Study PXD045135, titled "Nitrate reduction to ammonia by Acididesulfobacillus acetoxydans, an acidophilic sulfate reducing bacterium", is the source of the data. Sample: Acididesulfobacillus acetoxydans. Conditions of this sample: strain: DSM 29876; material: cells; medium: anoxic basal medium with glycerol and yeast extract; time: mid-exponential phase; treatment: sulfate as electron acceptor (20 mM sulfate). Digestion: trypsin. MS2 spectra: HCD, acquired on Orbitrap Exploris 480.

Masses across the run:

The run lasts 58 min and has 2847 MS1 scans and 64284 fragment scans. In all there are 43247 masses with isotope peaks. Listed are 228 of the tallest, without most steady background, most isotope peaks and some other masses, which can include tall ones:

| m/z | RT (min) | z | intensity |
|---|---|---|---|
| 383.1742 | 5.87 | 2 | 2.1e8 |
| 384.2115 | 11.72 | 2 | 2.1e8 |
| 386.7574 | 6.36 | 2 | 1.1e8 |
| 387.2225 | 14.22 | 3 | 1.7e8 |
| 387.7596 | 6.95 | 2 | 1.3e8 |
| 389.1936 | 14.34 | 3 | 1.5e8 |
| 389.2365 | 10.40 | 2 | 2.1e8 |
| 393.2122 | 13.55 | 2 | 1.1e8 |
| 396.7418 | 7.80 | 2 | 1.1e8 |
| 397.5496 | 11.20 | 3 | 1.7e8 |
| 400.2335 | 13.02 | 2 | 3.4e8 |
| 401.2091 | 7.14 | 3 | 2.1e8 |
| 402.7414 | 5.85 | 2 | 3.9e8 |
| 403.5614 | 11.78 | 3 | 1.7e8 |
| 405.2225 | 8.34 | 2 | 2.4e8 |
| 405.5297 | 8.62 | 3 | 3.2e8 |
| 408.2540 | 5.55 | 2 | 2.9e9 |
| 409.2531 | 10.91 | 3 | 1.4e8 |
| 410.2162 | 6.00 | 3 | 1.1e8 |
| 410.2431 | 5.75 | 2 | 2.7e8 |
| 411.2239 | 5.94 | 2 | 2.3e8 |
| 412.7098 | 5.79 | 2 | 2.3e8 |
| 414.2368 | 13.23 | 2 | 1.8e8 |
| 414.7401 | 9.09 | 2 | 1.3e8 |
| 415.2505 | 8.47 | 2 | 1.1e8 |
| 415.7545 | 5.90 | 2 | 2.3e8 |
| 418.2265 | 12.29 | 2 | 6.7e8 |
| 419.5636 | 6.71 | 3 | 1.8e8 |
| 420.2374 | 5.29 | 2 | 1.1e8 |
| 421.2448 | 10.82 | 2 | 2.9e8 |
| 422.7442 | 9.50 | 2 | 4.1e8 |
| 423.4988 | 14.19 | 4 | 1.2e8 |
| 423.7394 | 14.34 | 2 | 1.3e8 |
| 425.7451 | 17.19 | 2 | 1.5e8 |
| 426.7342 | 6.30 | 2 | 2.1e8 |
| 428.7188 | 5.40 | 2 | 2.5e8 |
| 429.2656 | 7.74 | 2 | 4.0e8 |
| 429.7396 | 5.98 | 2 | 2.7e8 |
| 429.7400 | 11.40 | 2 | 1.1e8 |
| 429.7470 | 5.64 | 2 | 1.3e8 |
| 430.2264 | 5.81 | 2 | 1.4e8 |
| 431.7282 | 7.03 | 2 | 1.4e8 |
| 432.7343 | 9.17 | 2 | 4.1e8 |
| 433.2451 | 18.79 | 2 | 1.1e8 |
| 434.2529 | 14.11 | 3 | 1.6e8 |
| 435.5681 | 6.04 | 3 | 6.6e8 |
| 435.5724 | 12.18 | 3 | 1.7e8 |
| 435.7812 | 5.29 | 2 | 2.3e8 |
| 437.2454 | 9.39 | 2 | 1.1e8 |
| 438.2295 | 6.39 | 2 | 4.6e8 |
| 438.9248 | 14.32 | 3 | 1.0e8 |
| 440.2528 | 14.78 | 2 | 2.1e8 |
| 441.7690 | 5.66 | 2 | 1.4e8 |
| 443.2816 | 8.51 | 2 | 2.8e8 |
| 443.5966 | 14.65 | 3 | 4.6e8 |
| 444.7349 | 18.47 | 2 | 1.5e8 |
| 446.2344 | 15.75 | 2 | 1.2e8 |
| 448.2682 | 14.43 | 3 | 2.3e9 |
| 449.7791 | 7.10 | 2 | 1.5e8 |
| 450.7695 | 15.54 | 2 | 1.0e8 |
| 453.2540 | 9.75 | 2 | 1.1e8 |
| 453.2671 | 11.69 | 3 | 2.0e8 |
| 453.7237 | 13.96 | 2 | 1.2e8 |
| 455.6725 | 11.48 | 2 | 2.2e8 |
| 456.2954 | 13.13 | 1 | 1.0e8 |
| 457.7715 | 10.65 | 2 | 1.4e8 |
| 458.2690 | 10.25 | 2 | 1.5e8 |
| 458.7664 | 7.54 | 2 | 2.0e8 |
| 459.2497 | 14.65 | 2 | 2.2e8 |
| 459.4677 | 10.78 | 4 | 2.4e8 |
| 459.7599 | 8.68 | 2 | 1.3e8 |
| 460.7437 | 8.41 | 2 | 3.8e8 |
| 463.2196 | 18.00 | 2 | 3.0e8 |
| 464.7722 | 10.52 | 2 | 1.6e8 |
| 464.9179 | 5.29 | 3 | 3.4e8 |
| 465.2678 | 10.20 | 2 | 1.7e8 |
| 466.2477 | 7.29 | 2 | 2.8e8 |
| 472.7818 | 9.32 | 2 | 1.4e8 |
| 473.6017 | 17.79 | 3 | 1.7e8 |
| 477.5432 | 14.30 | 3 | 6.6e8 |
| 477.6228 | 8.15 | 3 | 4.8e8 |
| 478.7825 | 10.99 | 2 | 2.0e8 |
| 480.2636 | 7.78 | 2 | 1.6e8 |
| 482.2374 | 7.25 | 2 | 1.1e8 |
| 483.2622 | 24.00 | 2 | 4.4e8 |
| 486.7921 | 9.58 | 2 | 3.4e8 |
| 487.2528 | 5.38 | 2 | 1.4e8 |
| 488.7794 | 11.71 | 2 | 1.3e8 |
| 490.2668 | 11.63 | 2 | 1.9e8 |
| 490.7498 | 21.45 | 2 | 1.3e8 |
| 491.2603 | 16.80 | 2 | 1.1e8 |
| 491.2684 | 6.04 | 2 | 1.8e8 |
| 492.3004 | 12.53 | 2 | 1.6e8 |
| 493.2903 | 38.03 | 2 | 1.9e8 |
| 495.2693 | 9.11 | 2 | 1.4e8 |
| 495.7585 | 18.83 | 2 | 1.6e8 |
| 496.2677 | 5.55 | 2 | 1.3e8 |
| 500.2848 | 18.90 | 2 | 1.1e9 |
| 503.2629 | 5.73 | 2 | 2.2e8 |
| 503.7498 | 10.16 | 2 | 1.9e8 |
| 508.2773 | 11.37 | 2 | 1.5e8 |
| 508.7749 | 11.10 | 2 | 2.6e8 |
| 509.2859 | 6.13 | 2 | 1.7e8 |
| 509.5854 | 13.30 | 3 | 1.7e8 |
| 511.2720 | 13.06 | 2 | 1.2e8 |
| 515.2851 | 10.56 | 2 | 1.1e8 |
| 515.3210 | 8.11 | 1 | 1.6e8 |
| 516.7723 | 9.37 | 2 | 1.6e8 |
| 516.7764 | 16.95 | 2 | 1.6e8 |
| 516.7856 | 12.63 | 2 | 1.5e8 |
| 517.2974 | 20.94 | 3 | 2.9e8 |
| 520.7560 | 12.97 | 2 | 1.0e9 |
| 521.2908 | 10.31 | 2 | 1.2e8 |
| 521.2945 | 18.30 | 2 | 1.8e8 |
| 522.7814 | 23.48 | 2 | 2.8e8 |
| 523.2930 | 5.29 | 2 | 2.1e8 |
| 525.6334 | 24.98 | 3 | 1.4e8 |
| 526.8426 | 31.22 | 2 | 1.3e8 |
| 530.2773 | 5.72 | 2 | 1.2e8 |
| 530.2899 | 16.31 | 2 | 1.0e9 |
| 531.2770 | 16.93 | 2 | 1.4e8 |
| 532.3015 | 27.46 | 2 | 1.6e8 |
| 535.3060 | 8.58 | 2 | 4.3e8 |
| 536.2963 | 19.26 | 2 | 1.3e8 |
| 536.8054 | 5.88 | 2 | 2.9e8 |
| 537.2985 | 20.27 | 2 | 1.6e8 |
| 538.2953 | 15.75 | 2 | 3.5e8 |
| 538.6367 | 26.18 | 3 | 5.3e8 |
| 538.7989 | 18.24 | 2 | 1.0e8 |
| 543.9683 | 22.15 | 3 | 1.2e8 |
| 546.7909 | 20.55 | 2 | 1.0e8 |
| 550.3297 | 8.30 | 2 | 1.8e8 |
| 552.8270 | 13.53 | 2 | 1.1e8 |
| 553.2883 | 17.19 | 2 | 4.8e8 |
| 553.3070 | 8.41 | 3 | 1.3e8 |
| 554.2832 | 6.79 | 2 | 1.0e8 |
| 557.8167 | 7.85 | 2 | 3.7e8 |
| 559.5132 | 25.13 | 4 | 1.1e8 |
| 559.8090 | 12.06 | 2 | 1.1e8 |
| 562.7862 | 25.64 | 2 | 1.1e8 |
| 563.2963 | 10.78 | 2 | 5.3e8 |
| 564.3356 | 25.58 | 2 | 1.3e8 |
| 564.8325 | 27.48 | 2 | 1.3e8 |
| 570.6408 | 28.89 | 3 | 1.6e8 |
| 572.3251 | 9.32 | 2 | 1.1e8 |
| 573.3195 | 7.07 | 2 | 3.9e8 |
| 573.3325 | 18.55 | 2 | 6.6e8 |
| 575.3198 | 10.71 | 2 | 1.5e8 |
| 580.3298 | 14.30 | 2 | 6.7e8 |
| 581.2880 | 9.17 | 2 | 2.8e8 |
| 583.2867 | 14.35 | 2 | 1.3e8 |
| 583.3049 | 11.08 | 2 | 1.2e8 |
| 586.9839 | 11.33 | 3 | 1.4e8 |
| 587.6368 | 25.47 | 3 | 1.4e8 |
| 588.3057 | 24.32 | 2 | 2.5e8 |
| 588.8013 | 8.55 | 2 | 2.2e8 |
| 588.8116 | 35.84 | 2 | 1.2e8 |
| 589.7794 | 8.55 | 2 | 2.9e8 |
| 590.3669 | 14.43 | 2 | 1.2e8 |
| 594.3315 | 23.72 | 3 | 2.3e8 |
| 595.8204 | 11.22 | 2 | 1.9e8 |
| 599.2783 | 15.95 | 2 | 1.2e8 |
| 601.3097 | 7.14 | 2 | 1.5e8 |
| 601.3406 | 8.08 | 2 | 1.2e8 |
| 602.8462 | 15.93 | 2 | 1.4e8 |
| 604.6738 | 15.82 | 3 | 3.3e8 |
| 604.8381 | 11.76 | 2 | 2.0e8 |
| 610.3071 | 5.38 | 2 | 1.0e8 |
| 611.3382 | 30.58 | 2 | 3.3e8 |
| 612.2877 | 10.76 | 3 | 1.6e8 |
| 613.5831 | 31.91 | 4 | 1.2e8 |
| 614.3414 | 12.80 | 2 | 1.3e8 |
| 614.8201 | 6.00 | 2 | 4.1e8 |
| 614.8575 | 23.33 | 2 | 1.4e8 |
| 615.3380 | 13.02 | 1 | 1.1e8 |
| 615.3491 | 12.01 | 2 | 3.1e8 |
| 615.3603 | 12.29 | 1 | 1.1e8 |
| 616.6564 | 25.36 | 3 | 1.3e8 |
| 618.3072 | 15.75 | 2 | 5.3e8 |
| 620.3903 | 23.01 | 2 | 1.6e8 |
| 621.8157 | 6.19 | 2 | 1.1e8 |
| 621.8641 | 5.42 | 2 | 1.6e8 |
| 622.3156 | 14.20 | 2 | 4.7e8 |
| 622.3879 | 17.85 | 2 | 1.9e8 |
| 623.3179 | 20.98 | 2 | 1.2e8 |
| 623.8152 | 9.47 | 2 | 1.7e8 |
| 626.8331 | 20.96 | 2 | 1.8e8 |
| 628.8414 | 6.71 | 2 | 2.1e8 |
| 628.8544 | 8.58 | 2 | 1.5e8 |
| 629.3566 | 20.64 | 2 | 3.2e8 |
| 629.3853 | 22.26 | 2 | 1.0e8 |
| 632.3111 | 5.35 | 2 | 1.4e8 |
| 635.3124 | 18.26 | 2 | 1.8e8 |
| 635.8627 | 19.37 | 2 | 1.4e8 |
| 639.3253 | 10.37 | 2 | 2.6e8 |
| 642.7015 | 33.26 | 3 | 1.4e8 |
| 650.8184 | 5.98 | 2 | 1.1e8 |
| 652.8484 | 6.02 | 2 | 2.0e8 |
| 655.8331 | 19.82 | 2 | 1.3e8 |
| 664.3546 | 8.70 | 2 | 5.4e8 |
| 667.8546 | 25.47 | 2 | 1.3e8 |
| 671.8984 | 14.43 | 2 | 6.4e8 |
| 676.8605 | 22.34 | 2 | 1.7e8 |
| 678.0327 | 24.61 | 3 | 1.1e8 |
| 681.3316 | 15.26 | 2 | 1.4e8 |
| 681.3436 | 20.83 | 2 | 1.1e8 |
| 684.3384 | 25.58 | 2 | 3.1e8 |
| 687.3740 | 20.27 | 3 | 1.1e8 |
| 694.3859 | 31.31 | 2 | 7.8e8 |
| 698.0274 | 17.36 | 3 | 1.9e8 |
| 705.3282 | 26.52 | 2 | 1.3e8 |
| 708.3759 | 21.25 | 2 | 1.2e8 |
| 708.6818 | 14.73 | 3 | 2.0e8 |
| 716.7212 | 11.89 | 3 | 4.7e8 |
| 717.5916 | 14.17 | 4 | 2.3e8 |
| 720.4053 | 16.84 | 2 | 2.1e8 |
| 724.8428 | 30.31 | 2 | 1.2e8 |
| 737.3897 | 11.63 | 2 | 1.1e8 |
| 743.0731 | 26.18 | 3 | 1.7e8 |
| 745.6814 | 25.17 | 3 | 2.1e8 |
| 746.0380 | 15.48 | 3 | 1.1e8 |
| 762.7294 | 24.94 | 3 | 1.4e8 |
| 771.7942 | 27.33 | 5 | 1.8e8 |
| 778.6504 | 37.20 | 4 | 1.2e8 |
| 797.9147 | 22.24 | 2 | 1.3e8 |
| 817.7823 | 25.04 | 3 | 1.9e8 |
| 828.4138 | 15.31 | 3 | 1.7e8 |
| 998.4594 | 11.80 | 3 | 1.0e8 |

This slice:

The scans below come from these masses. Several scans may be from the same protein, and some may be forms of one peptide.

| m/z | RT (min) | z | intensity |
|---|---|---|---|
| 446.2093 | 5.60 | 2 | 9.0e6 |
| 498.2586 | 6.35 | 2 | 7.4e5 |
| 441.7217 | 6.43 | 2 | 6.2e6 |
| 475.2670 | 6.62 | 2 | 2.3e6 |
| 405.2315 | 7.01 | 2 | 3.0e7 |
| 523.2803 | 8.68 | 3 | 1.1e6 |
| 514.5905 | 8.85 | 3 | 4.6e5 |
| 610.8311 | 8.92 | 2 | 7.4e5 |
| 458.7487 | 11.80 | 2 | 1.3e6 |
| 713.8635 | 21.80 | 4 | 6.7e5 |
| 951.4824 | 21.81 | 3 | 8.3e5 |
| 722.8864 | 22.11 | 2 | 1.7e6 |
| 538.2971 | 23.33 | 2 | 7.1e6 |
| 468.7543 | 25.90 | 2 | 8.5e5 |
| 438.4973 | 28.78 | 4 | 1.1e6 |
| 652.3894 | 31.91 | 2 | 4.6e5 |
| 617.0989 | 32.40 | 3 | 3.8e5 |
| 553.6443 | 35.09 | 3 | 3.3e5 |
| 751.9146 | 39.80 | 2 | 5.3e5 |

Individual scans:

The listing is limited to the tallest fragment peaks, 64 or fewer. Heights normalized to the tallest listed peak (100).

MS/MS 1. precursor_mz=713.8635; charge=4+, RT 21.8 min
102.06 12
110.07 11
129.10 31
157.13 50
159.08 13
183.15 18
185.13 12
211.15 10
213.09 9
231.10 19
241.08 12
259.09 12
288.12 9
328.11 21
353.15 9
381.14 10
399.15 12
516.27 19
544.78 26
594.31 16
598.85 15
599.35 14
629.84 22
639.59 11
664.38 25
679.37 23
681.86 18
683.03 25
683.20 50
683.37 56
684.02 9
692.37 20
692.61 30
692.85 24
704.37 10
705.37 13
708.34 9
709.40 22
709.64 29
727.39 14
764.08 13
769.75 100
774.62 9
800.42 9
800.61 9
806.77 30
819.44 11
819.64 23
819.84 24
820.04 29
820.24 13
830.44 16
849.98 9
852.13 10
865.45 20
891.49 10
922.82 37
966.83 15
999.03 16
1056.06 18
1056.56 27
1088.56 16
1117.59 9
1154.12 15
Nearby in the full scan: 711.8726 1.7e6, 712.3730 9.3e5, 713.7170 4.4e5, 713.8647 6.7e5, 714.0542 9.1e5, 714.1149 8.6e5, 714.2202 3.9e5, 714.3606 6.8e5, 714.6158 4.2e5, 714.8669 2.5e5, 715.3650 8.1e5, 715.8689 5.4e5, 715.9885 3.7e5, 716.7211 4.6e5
Call: EESAEPVDLTGRPISNHEELQRFAK (60%)
Ions assigned: 102.06: a1+, 110.07: Imm-H, 129.10: y1-H2O+, 231.10: a2+, 241.08: b2-H2O+, 259.09: b2+, 328.11: b3-H2O+, 399.15: b4-H2O+, 704.37: y18+++, 727.39: y12-H2O++, 769.75: y20+++, 865.45: y23+++, 891.49: y7+, 1056.06: y18++, 1056.56: y18++ isotope, 1154.12: y20++

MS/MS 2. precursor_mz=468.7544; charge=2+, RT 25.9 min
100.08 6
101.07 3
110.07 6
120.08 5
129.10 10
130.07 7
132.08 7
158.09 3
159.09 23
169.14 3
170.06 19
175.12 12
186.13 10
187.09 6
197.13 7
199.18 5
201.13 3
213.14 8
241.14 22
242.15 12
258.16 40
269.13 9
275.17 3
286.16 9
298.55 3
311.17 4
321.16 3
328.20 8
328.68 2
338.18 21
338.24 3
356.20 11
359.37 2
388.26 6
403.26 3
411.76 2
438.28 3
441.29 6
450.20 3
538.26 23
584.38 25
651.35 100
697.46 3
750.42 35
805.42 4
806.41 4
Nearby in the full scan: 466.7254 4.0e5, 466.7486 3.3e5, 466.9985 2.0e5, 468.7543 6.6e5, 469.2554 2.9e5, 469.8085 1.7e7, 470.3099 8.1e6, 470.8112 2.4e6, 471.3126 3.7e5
Call: WVLAEYR (99%)
Ions assigned: 158.09: y1-NH3+, 159.09: Imm-W, 175.12: y1+, 258.16: a2+, 286.16: b2+, 321.16: y2-NH3+, 338.18: y2+, 450.20: y3-NH3+, 538.26: y4+, 651.35: y5+, 750.42: y6+

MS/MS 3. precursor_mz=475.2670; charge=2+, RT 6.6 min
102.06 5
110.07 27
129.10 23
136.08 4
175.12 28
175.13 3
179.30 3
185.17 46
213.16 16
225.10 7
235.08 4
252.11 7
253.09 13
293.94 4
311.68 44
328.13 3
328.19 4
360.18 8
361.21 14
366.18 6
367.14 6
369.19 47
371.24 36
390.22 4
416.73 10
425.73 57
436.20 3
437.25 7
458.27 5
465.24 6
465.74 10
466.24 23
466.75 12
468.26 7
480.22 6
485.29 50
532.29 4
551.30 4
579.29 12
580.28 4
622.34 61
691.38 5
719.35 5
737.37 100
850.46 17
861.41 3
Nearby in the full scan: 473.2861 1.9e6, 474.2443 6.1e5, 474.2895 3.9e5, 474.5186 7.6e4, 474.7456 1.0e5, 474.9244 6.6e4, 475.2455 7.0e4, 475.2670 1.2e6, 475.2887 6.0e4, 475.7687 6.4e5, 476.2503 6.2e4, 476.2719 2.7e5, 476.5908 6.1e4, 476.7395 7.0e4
Call: VLDHNPVR (99%)
Ions assigned: 110.07: Imm-H, 175.12: y1+, 185.17: a2+, 213.16: b2+, 225.10: internal-DH-CO, 252.11: internal-HN, 253.09: internal-DH, 311.68: y5++, 328.19: b3+, 360.18: y6-H2O++, 366.18: internal-LDH, 367.14: internal-DHN, 369.19: y6++, 371.24: y3+, 416.73: y7-H2O++, 425.73: y7++, 437.25: a4+, 465.24: b4+, 466.75: parent-NH3++, 468.26: y4-NH3+, 480.22: internal-LDHN, 485.29: y4+, 551.30: a5+, 579.29: b5+, 622.34: y5+, 737.37: y6+, 850.46: y7+

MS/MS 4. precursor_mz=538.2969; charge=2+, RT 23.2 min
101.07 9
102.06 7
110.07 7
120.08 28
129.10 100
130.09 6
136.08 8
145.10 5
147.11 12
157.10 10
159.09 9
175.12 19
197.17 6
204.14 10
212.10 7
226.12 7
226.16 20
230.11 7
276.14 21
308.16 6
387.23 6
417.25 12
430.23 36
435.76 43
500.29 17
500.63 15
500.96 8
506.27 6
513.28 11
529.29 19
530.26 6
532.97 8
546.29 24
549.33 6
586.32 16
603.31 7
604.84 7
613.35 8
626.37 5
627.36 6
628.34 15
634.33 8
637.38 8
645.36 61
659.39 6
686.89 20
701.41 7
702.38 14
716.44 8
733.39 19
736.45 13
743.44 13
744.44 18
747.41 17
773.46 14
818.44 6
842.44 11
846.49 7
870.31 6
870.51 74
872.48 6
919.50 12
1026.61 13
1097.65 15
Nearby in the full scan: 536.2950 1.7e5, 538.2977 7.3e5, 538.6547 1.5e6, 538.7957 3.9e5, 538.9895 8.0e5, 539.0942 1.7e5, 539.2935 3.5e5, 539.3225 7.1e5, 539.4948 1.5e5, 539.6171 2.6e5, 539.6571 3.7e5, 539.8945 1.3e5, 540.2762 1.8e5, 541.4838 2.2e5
Call: QTIFGVPEGK (99%)
Ions assigned: 101.07: a1+, 102.06: Imm-E, 120.08: Imm-F, 129.10: y1-H2O+, 130.09: y1-NH3+, 147.11: y1+, 204.14: y2+, 212.10: b2-H2O+, 230.11: b2+, 430.23: y4+, 529.29: y5+, 530.26: b5-NH3+, 586.32: y6+, 628.34: b6-H2O+, 733.39: y7+, 846.49: y8+
Probably mixed in: KLFQAGVPKVEIER [z=3] - 175.12: y1+, 417.25: y3+, 546.29: y4+, 645.36: y5+, 744.44: b7+, 870.51: y7+

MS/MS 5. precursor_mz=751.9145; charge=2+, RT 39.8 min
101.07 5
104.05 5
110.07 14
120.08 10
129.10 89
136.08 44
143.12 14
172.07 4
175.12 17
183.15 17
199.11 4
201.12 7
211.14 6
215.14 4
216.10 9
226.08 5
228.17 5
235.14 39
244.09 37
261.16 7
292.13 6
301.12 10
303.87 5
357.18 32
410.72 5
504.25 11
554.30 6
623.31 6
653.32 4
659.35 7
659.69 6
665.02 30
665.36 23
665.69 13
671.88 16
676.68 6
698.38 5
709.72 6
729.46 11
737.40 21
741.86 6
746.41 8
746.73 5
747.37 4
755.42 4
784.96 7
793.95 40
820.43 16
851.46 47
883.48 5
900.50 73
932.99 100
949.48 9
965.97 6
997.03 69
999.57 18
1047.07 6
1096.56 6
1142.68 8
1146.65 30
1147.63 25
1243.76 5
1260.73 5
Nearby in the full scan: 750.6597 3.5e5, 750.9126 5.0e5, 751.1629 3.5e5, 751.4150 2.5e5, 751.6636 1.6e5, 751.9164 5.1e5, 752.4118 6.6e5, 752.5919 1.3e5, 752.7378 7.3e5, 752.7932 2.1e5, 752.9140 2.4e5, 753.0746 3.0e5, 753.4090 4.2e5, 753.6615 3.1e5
Call: NEIFVPEMLIAAR (90%)
Ions assigned: 104.05: Imm-M, 120.08: Imm-F, 175.12: y1+, 216.10: a2+, 226.08: b2-H2O+, 244.09: b2+, 357.18: b3+, 504.25: b4+, 883.48: y8-NH3+, 900.50: y8+, 999.57: y9+, 1146.65: y10+

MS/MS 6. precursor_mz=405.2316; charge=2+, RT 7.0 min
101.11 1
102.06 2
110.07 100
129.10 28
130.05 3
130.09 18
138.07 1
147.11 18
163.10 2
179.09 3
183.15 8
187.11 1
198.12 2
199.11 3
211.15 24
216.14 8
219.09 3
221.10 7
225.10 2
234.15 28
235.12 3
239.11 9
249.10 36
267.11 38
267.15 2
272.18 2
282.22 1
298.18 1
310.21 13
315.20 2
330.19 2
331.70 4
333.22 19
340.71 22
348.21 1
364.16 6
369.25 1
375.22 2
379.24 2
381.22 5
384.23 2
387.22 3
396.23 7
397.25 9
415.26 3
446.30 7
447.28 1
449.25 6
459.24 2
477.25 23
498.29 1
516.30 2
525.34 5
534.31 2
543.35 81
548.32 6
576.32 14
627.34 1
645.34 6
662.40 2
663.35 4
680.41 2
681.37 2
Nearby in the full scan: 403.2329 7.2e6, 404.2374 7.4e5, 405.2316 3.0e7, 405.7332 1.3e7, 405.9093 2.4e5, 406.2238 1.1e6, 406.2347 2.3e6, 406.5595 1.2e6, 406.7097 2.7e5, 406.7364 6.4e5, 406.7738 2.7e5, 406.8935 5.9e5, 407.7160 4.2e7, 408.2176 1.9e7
Call: (+42.01)-SHPLVSK (99%)
Ions assigned: 101.11: Imm-K, 102.06: a1+, 110.07: Imm-H, 129.10: y1-H2O+, 130.05: b1+, 130.09: y1-NH3+, 147.11: y1+, 183.15: internal-PL-CO, 187.11: internal-VS, 211.15: internal-PL, 216.14: y2-H2O+, 234.15: y2+, 235.12: internal-HP, 239.11: a2+, 249.10: b2-H2O+, 267.11: b2+, 272.18: y5++, 310.21: internal-PLV, 315.20: y3-H2O+, 331.70: y6-H2O++, 333.22: y3+, 340.71: y6++, 348.21: internal-HPL, 364.16: b3+, 396.23: parent-H2O++, 397.25: internal-PLVS, 446.30: y4+, 449.25: a4+, 459.24: b4-H2O+, 477.25: b4+, 525.34: y5-H2O+, 543.35: y5+, 548.32: a5+, 576.32: b5+, 645.34: b6-H2O+, 662.40: y6-H2O+, 663.35: b6+, 680.41: y6+

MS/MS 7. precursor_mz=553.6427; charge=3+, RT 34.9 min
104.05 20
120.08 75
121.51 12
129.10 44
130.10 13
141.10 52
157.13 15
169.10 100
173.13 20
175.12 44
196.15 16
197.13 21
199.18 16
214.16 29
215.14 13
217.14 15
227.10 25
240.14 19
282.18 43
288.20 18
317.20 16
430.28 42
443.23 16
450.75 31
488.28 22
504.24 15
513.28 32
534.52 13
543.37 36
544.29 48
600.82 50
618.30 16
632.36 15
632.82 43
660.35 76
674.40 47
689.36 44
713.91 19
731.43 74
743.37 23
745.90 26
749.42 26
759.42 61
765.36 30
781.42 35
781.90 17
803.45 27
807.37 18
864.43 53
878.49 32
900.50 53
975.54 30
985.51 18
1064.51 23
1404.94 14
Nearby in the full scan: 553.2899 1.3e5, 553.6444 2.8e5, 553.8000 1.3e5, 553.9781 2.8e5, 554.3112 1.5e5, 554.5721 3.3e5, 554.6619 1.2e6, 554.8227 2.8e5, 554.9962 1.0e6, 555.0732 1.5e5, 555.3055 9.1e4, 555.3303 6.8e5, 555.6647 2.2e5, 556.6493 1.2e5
Against scan 5, the neutral mass is about 156.09 Da heavier. Shared peaks include scan 5's y1+ and y8+. Moved by the same mass: that scan's b3+ to 513.28 (b4+ here), b4+ to 660.35 (b5+ here).
Call: RNEIFVPEMLIAAR (99%)
Ions assigned: 104.05: Imm-M, 120.08: Imm-F, 175.12: y1+, 317.20: y3+, 430.28: y4+, 450.75: y8++, 513.28: b4+, 543.37: y5+, 632.36: a5+, 660.35: b5+, 674.40: y6+, 731.43: a6+, 759.42: b6+, 803.45: y7+, 900.50: y8+, 985.51: b8+

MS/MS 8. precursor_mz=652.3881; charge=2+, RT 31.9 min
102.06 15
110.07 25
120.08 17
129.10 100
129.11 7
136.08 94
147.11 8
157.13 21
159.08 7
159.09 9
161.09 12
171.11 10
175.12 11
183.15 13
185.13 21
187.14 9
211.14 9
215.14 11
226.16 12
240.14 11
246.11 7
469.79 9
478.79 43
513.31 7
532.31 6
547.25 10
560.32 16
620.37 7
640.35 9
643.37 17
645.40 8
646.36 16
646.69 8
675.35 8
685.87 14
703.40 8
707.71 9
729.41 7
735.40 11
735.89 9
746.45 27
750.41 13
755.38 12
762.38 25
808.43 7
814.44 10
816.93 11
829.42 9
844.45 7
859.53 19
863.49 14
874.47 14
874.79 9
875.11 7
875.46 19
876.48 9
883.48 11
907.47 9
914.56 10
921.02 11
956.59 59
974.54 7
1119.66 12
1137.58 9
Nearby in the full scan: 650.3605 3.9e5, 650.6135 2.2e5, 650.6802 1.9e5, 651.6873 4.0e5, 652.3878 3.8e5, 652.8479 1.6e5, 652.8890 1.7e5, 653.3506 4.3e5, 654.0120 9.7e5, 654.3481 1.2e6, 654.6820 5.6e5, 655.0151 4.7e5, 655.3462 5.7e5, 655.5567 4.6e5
Call: ALYPLTINLASK (99%)
Ions assigned: 129.10: y1-H2O+, 136.08: Imm-Y, 147.11: y1+, 157.13: a2+, 185.13: b2+, 469.79: y9-H2O++, 478.79: y9++, 532.31: y5+, 560.32: y10++, 645.40: y6+, 729.41: y7-NH3+, 746.45: y7+, 859.53: y8+, 956.59: y9+, 1119.66: y10+

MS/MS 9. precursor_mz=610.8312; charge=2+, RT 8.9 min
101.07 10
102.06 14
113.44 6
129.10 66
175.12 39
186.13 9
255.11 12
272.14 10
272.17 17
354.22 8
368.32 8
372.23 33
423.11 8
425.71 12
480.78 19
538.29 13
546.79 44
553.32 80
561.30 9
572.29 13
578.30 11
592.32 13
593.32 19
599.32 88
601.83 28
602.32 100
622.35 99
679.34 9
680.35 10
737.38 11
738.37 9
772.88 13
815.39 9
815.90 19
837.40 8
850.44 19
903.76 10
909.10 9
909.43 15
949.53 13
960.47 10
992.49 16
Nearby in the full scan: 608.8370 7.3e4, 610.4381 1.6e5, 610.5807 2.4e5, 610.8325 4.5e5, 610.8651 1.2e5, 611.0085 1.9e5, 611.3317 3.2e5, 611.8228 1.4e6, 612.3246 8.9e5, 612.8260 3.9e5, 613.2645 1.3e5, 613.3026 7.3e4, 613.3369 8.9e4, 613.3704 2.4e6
Relative to scan 3, this peptide measures about 271.13 Da heavier. Recurring here: that scan's y1+ and y5+. Moved by the same mass: scan 3's b3+ to 599.32 (b5+ here).
Call: DRVLDHNPVR (99%)
Ions assigned: 175.12: y1+, 255.11: b2-NH3+, 272.14: b2+, 354.22: y3-NH3+, 425.71: b7++, 553.32: y9++, 599.32: b5+, 601.83: parent-H2O++, 602.32: parent-NH3++, 622.35: y5+, 949.53: y8+

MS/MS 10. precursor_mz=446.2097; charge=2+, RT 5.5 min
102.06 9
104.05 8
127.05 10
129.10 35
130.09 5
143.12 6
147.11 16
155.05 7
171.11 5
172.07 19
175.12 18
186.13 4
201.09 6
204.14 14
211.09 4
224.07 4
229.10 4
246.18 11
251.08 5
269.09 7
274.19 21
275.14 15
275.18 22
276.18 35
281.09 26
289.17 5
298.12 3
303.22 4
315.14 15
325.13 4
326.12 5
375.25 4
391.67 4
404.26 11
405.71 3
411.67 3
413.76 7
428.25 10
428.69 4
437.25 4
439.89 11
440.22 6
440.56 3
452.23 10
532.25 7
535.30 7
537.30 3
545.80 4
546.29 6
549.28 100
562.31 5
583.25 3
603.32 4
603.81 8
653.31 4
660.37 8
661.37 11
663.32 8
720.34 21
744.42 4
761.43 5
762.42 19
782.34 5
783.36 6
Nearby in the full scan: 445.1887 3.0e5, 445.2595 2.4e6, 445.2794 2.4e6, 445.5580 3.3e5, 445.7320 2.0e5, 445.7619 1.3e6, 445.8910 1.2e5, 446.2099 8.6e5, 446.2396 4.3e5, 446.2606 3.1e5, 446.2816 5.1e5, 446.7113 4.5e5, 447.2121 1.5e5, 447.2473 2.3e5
Call: GNGNPYNR (99%)
Ions assigned: 155.05: b2-NH3+, 172.07: b2+, 175.12: y1+, 211.09: b3-H2O+, 229.10: b3+, 275.14: y4++, 289.17: y2+, 325.13: b4-H2O+, 326.12: b4-NH3+, 452.23: y3+, 532.25: y4-NH3+, 549.28: y4+, 663.32: y5+, 720.34: y6+

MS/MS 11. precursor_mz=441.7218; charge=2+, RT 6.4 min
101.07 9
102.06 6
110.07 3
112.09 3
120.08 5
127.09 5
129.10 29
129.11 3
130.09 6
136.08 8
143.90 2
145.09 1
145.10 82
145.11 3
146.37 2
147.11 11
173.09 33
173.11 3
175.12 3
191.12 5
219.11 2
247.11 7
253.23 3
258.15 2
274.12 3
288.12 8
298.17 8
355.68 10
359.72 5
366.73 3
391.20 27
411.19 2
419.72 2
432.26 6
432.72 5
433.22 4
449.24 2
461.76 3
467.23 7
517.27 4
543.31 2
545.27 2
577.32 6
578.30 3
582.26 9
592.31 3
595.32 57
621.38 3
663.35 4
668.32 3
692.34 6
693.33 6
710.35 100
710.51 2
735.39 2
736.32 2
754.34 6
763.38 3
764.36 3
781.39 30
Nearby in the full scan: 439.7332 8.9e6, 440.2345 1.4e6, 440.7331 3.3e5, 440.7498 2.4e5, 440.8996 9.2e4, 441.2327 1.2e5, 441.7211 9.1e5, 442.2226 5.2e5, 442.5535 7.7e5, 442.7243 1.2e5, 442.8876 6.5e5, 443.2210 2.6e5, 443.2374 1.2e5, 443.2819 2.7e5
Call: TADYREK (98%)
Ions assigned: 102.06: Imm-E, 112.09: Imm-R-NH3, 129.10: y1-H2O+, 129.11: Imm-R, 130.09: y1-NH3+, 136.08: Imm-Y, 145.10: a2+, 147.11: y1+, 173.09: b2+, 258.15: y2-H2O+, 288.12: b3+, 298.17: y4++, 355.68: y5++, 391.20: y6++, 432.26: y3+, 432.72: parent-H2O++, 577.32: y4-H2O+, 578.30: y4-NH3+, 595.32: y4+, 692.34: y5-H2O+, 693.33: y5-NH3+, 710.35: y5+, 736.32: b6+, 763.38: y6-H2O+, 764.36: y6-NH3+, 781.39: y6+

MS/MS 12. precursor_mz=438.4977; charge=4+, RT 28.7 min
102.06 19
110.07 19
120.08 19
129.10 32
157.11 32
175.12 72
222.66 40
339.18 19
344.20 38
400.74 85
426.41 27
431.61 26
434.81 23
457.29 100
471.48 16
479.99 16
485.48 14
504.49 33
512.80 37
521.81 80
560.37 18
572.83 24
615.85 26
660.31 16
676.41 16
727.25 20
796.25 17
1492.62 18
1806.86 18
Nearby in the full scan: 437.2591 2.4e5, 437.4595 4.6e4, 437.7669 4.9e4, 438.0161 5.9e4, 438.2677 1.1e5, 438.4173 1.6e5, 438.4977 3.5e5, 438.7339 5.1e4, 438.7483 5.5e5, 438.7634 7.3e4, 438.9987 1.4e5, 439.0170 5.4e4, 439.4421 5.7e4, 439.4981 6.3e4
Call: NLHGVSTEILQDLRR (99%)
Ions assigned: 102.06: Imm-E, 110.07: Imm-H, 157.11: y1-H2O+, 175.12: y1+, 222.66: y3++, 344.20: y5++, 400.74: y6++, 457.29: y7++, 512.80: y8-H2O++, 521.81: y8++, 615.85: y10++

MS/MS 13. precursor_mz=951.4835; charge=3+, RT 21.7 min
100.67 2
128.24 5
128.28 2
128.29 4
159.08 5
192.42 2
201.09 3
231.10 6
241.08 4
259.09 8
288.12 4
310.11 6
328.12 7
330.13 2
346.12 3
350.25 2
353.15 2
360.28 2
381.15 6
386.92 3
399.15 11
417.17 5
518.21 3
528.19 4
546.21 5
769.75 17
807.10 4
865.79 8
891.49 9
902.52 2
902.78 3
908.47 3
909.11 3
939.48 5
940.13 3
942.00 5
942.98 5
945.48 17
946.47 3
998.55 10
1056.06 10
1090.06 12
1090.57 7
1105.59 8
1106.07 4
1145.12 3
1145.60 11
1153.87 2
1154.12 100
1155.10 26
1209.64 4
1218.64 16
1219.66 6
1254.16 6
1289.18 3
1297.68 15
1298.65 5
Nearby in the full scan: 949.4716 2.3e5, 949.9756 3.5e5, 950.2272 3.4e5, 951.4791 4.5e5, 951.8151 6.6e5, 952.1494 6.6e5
Call: EESAEPVDLTGRPISNHEELQRFAK (90%)
Ions assigned: 159.08: internal-SA, 201.09: internal-AE, 231.10: a2+, 241.08: b2-H2O+, 259.09: b2+, 288.12: internal-ESA, 328.12: b3-H2O+, 346.12: b3+, 399.15: b4-H2O+, 417.17: b4+, 518.21: a5+, 528.19: b5-H2O+, 546.21: b5+, 891.49: y15++, 908.47: y24+++, 942.00: y16++, 945.48: parent-H2O+++, 998.55: y17++, 1056.06: y18++, 1105.59: y19++, 1145.12: y20-H2O++, 1145.60: y20-NH3++, 1154.12: y20++, 1209.64: y21-H2O++, 1218.64: y21++, 1254.16: y22++, 1289.18: y23-NH3++, 1297.68: y23++

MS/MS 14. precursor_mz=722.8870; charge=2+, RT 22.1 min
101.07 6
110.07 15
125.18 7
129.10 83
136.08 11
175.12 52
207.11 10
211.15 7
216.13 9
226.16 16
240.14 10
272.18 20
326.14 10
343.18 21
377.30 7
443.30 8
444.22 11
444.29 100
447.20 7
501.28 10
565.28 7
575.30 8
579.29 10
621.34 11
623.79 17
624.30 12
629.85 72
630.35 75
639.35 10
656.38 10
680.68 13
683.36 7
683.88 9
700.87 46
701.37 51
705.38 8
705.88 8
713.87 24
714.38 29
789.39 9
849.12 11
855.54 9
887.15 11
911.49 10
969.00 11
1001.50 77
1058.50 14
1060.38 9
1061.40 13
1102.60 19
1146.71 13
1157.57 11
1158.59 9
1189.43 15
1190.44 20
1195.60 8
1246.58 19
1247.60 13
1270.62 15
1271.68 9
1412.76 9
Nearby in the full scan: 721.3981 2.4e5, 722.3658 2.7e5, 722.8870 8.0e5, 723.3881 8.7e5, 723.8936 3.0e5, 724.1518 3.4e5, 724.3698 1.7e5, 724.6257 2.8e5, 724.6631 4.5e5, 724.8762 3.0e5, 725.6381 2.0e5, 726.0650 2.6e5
Call: ADRTPFTPDGVLR (99%)
Ions assigned: 175.12: y1+, 326.14: b3-NH3+, 343.18: b3+, 444.22: b4+, 444.29: y4+, 501.28: y9++, 579.29: b11++, 621.34: y11-NH3++, 629.85: y11++, 630.35: y11++ isotope, 639.35: y6-NH3+, 656.38: y6+, 713.87: parent-H2O++, 714.38: parent-NH3++, 789.39: b7+, 1058.50: b10+, 1102.60: y10+, 1157.57: b11+, 1270.62: b12+

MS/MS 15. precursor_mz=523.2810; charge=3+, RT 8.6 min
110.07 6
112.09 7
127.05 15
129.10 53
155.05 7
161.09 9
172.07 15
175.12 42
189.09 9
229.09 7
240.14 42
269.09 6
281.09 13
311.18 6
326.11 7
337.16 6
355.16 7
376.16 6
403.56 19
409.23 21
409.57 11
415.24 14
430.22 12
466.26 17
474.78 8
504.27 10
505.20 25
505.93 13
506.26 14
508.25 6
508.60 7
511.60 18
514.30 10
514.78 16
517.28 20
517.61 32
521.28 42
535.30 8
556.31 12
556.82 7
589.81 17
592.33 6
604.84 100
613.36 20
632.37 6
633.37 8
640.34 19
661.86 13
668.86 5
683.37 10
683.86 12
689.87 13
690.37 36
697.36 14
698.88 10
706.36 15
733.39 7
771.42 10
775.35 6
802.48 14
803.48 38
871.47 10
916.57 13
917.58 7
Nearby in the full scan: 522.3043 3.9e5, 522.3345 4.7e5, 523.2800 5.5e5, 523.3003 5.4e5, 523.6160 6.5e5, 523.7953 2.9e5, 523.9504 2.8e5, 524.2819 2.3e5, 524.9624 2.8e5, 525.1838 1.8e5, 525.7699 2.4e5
Compared with scan 10, the neutral mass is about 676.42 Da heavier. The peaks in common include that scan's b2+, b3+ and y1+. Shifted by that mass, divided by the ion's charge: that scan's y4++ to 613.36 (y10++ here).
Call: GNGNPYNRGPRPLR (90%)
Ions assigned: 112.09: Imm-R-NH3, 155.05: b2-NH3+, 172.07: b2+, 175.12: y1+, 229.09: b3+, 326.11: b4-NH3+, 466.26: y12+++, 474.78: y8-NH3++, 504.27: y13+++, 517.28: parent-H2O+++, 517.61: parent-NH3+++, 556.31: y9-NH3++, 604.84: y10-NH3++, 613.36: y10++, 661.86: y11-NH3++, 690.37: y12-NH3++, 697.36: b13++, 698.88: y12++

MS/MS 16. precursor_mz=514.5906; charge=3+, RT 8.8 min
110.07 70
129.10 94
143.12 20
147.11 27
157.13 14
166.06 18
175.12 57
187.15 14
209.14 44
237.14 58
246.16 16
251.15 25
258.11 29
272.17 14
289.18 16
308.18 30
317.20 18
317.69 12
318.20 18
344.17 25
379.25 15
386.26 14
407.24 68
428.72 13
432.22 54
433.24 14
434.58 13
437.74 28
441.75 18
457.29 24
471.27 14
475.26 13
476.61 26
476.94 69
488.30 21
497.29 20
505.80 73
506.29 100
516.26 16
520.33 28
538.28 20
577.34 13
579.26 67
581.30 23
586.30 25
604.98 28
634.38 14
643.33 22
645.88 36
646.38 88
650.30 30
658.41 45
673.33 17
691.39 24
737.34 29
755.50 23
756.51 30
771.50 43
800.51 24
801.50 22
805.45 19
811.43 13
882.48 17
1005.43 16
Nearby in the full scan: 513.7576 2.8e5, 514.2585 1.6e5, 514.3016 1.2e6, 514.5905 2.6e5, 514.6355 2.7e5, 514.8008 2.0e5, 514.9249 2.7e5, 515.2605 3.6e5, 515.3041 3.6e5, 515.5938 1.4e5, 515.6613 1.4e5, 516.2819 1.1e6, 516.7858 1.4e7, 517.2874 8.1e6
Call: HVAVIGGGNSAM(+15.99)DAAR (99%)
Ions assigned: 110.07: Imm-H, 175.12: y1+, 209.14: a2+, 237.14: b2+, 246.16: y2+, 258.11: internal-DAA, 289.18: b6++, 308.18: b3+, 317.20: y3+, 317.69: b7++, 379.25: a4+, 407.24: b4+, 432.22: y4+, 437.74: b10-H2O++, 520.33: b5+, 577.34: b6+, 579.26: y5+, 586.30: y6-CH4SO+, 634.38: b7+, 650.30: y6+, 673.33: y7-CH4SO+, 691.39: b8+, 737.34: y7+, 805.45: b9+, 1005.43: y11-NH3+

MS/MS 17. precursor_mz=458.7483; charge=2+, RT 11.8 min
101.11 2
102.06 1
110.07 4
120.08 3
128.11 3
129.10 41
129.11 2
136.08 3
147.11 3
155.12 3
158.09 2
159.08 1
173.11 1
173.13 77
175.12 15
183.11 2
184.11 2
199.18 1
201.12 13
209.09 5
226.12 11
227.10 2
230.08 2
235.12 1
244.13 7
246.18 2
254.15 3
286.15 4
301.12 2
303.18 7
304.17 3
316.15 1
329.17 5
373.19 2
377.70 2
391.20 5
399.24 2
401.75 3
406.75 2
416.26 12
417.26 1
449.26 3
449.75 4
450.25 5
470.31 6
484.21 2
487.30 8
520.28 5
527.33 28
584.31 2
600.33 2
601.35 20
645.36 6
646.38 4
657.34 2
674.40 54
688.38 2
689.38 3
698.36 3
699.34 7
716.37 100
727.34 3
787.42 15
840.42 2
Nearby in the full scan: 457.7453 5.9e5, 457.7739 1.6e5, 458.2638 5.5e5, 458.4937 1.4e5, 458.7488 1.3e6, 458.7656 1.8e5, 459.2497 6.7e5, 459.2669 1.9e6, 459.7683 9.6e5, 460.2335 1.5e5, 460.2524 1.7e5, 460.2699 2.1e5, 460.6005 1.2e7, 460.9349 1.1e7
Call: SIDNALQR (50%); else SLDNAIQR (50%)
The sequence fits with Ile and with Leu.
Ions assigned for the first candidate: 129.11: Imm-R, 158.09: y1-NH3+, 173.13: a2+, 175.12: y1+, 183.11: b2-H2O+, 201.12: b2+, 230.08: internal-DN, 286.15: y2-NH3+, 301.12: internal-DNA, 303.18: y2+, 316.15: b3+, 399.24: y3-NH3+, 416.26: y3+, 484.21: b5-NH3+, 487.30: y4+, 584.31: y5-NH3+, 601.35: y5+, 698.36: y6-H2O+, 699.34: y6-NH3+, 716.37: y6+

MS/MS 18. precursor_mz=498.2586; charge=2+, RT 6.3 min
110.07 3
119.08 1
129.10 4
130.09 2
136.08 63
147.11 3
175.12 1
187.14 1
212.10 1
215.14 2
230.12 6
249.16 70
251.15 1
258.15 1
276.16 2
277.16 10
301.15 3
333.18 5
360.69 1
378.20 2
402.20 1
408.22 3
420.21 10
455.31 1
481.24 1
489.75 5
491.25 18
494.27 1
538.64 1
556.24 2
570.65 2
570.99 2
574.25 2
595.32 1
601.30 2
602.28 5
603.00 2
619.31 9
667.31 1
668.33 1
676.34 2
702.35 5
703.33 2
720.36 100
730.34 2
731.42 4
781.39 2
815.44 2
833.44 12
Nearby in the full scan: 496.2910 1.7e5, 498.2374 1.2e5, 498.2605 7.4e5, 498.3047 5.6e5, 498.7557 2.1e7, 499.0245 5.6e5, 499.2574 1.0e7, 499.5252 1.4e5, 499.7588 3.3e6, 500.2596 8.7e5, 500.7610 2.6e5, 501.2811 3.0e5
Call: LTADYREK (40%)
Ions assigned: 129.10: y1-H2O+, 130.09: y1-NH3+, 136.08: Imm-Y, 147.11: y1+, 187.14: a2+, 215.14: b2+, 258.15: y2-H2O+, 276.16: y2+, 360.69: b6++, 489.75: parent-NH3++, 595.32: y4+, 781.39: y6+
Probably mixed in: YITQASGEK [z=2] - 277.16: b2+, 333.18: y3+, 378.20: b3+, 420.21: y4+, 491.25: y5+, 619.31: y6+, 720.36: y7+, 833.44: y8+

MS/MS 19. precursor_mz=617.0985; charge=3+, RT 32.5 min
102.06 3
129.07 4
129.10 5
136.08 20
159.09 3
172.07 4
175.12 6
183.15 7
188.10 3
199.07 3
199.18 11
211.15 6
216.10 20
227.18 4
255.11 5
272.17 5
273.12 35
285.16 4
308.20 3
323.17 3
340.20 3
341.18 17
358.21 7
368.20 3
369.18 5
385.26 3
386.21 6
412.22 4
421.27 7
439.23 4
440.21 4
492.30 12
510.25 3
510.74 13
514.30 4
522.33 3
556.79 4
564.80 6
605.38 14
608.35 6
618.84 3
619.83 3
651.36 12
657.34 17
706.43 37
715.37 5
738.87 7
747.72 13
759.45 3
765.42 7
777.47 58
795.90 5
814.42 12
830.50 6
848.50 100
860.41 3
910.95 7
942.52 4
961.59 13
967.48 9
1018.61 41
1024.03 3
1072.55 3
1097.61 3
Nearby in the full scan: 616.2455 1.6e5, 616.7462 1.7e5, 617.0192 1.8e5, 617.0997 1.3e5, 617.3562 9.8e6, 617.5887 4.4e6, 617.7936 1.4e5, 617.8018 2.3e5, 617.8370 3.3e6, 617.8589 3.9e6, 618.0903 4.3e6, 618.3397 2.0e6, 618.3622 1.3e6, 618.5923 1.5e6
Call: none found
Some peaks fit a peptide that may have been co-isolated: TNGLAATLAFVR [z=2] - 175.12: y1+, 216.10: b2+, 273.12: b3+, 386.21: b4+, 492.30: y4+, 605.38: y5+, 706.43: y6+, 777.47: y7+, 848.50: y8+, 961.59: y9+, 1018.61: y10+

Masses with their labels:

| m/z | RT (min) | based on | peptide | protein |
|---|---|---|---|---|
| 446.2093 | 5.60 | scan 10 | GNGNPYNR | NTF2-like domain protein (A0A8S0VXC6) |
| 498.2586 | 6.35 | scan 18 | LTADYREK (only a guess) | NTF2-like domain protein (A0A8S0VXC6), if the peptide is right |
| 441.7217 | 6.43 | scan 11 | TADYREK | NTF2-like domain protein (A0A8S0VXC6) |
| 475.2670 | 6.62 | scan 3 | VLDHNPVR | DUF1847 domain-containing protein (A0A8S0WPG0) |
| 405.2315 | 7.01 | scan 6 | (+42.01)-SHPLVSK | Tetratricopeptide repeat protein (A0A8S0WY42) |
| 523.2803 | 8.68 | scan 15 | GNGNPYNRGPRPLR | NTF2-like domain protein (A0A8S0VXC6) |
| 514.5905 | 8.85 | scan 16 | HVAVIGGGNSAM(+15.99)DAAR | Selenate reductase, YgfK subunit (A0A8S0Y4I8) |
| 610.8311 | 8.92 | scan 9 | DRVLDHNPVR | DUF1847 domain-containing protein (A0A8S0WPG0) |
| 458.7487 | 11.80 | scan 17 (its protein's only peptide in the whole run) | SIDNALQR (I or L uncertain) | RNA polymerase sigma-H factor (A0A8S0XAL7) (rests on one peptide) |
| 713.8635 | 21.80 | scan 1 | EESAEPVDLTGRPISNHEELQRFAK (uncertain) | NTF2-like domain protein (A0A8S0VXC6), if the peptide is right |
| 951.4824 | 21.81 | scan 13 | EESAEPVDLTGRPISNHEELQRFAK | NTF2-like domain protein (A0A8S0VXC6) |
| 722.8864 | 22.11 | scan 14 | ADRTPFTPDGVLR | DUF1847 domain-containing protein (A0A8S0WPG0) |
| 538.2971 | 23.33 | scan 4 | QTIFGVPEGK | Selenate reductase, YgfK subunit (A0A8S0Y4I8) |
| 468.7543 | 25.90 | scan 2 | WVLAEYR | Selenate reductase, YgfK subunit (A0A8S0Y4I8) |
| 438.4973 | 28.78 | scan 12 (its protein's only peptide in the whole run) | NLHGVSTEILQDLRR | Uncharacterized protein (A0A8S0VVS3) (rests on one peptide) |
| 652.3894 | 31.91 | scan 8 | ALYPLTINLASK | Selenate reductase, YgfK subunit (A0A8S0Y4I8) |
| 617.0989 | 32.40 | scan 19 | unknown | - |
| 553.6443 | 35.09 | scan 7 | RNEIFVPEMLIAAR | Cobalamin (Vitamin B12)-binding domain protein (A0A8S0WN45) |
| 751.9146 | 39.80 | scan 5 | NEIFVPEMLIAAR | Cobalamin (Vitamin B12)-binding domain protein (A0A8S0WN45) |

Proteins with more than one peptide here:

- Scans 2, 4, 8 and 16: 4 peptides of Selenate reductase, YgfK subunit (DEACI_0297, A0A8S0Y4I8). These scans cover residues 16-22, 25-34, 329-340 and 688-703 of its 1058 residues.
- Scans 3, 9 and 14: 3 peptides of DUF1847 domain-containing protein (DEACI_2565, A0A8S0WPG0). These scans cover residues 64-76 and 194-203 of its 207 residues.
- Scans 5 and 7: 2 peptides of Cobalamin (Vitamin B12)-binding domain protein (DEACI_1352, A0A8S0WN45). These scans cover residues 53-66 of its 209 residues.
- Scans 10, 11, 13 and 15: 4 peptides of NTF2-like domain protein (DEACI_2452, A0A8S0VXC6). These scans cover residues 122-135, 137-161 and 217-223 of its 325 residues. Scans 1 and 18 may belong here too.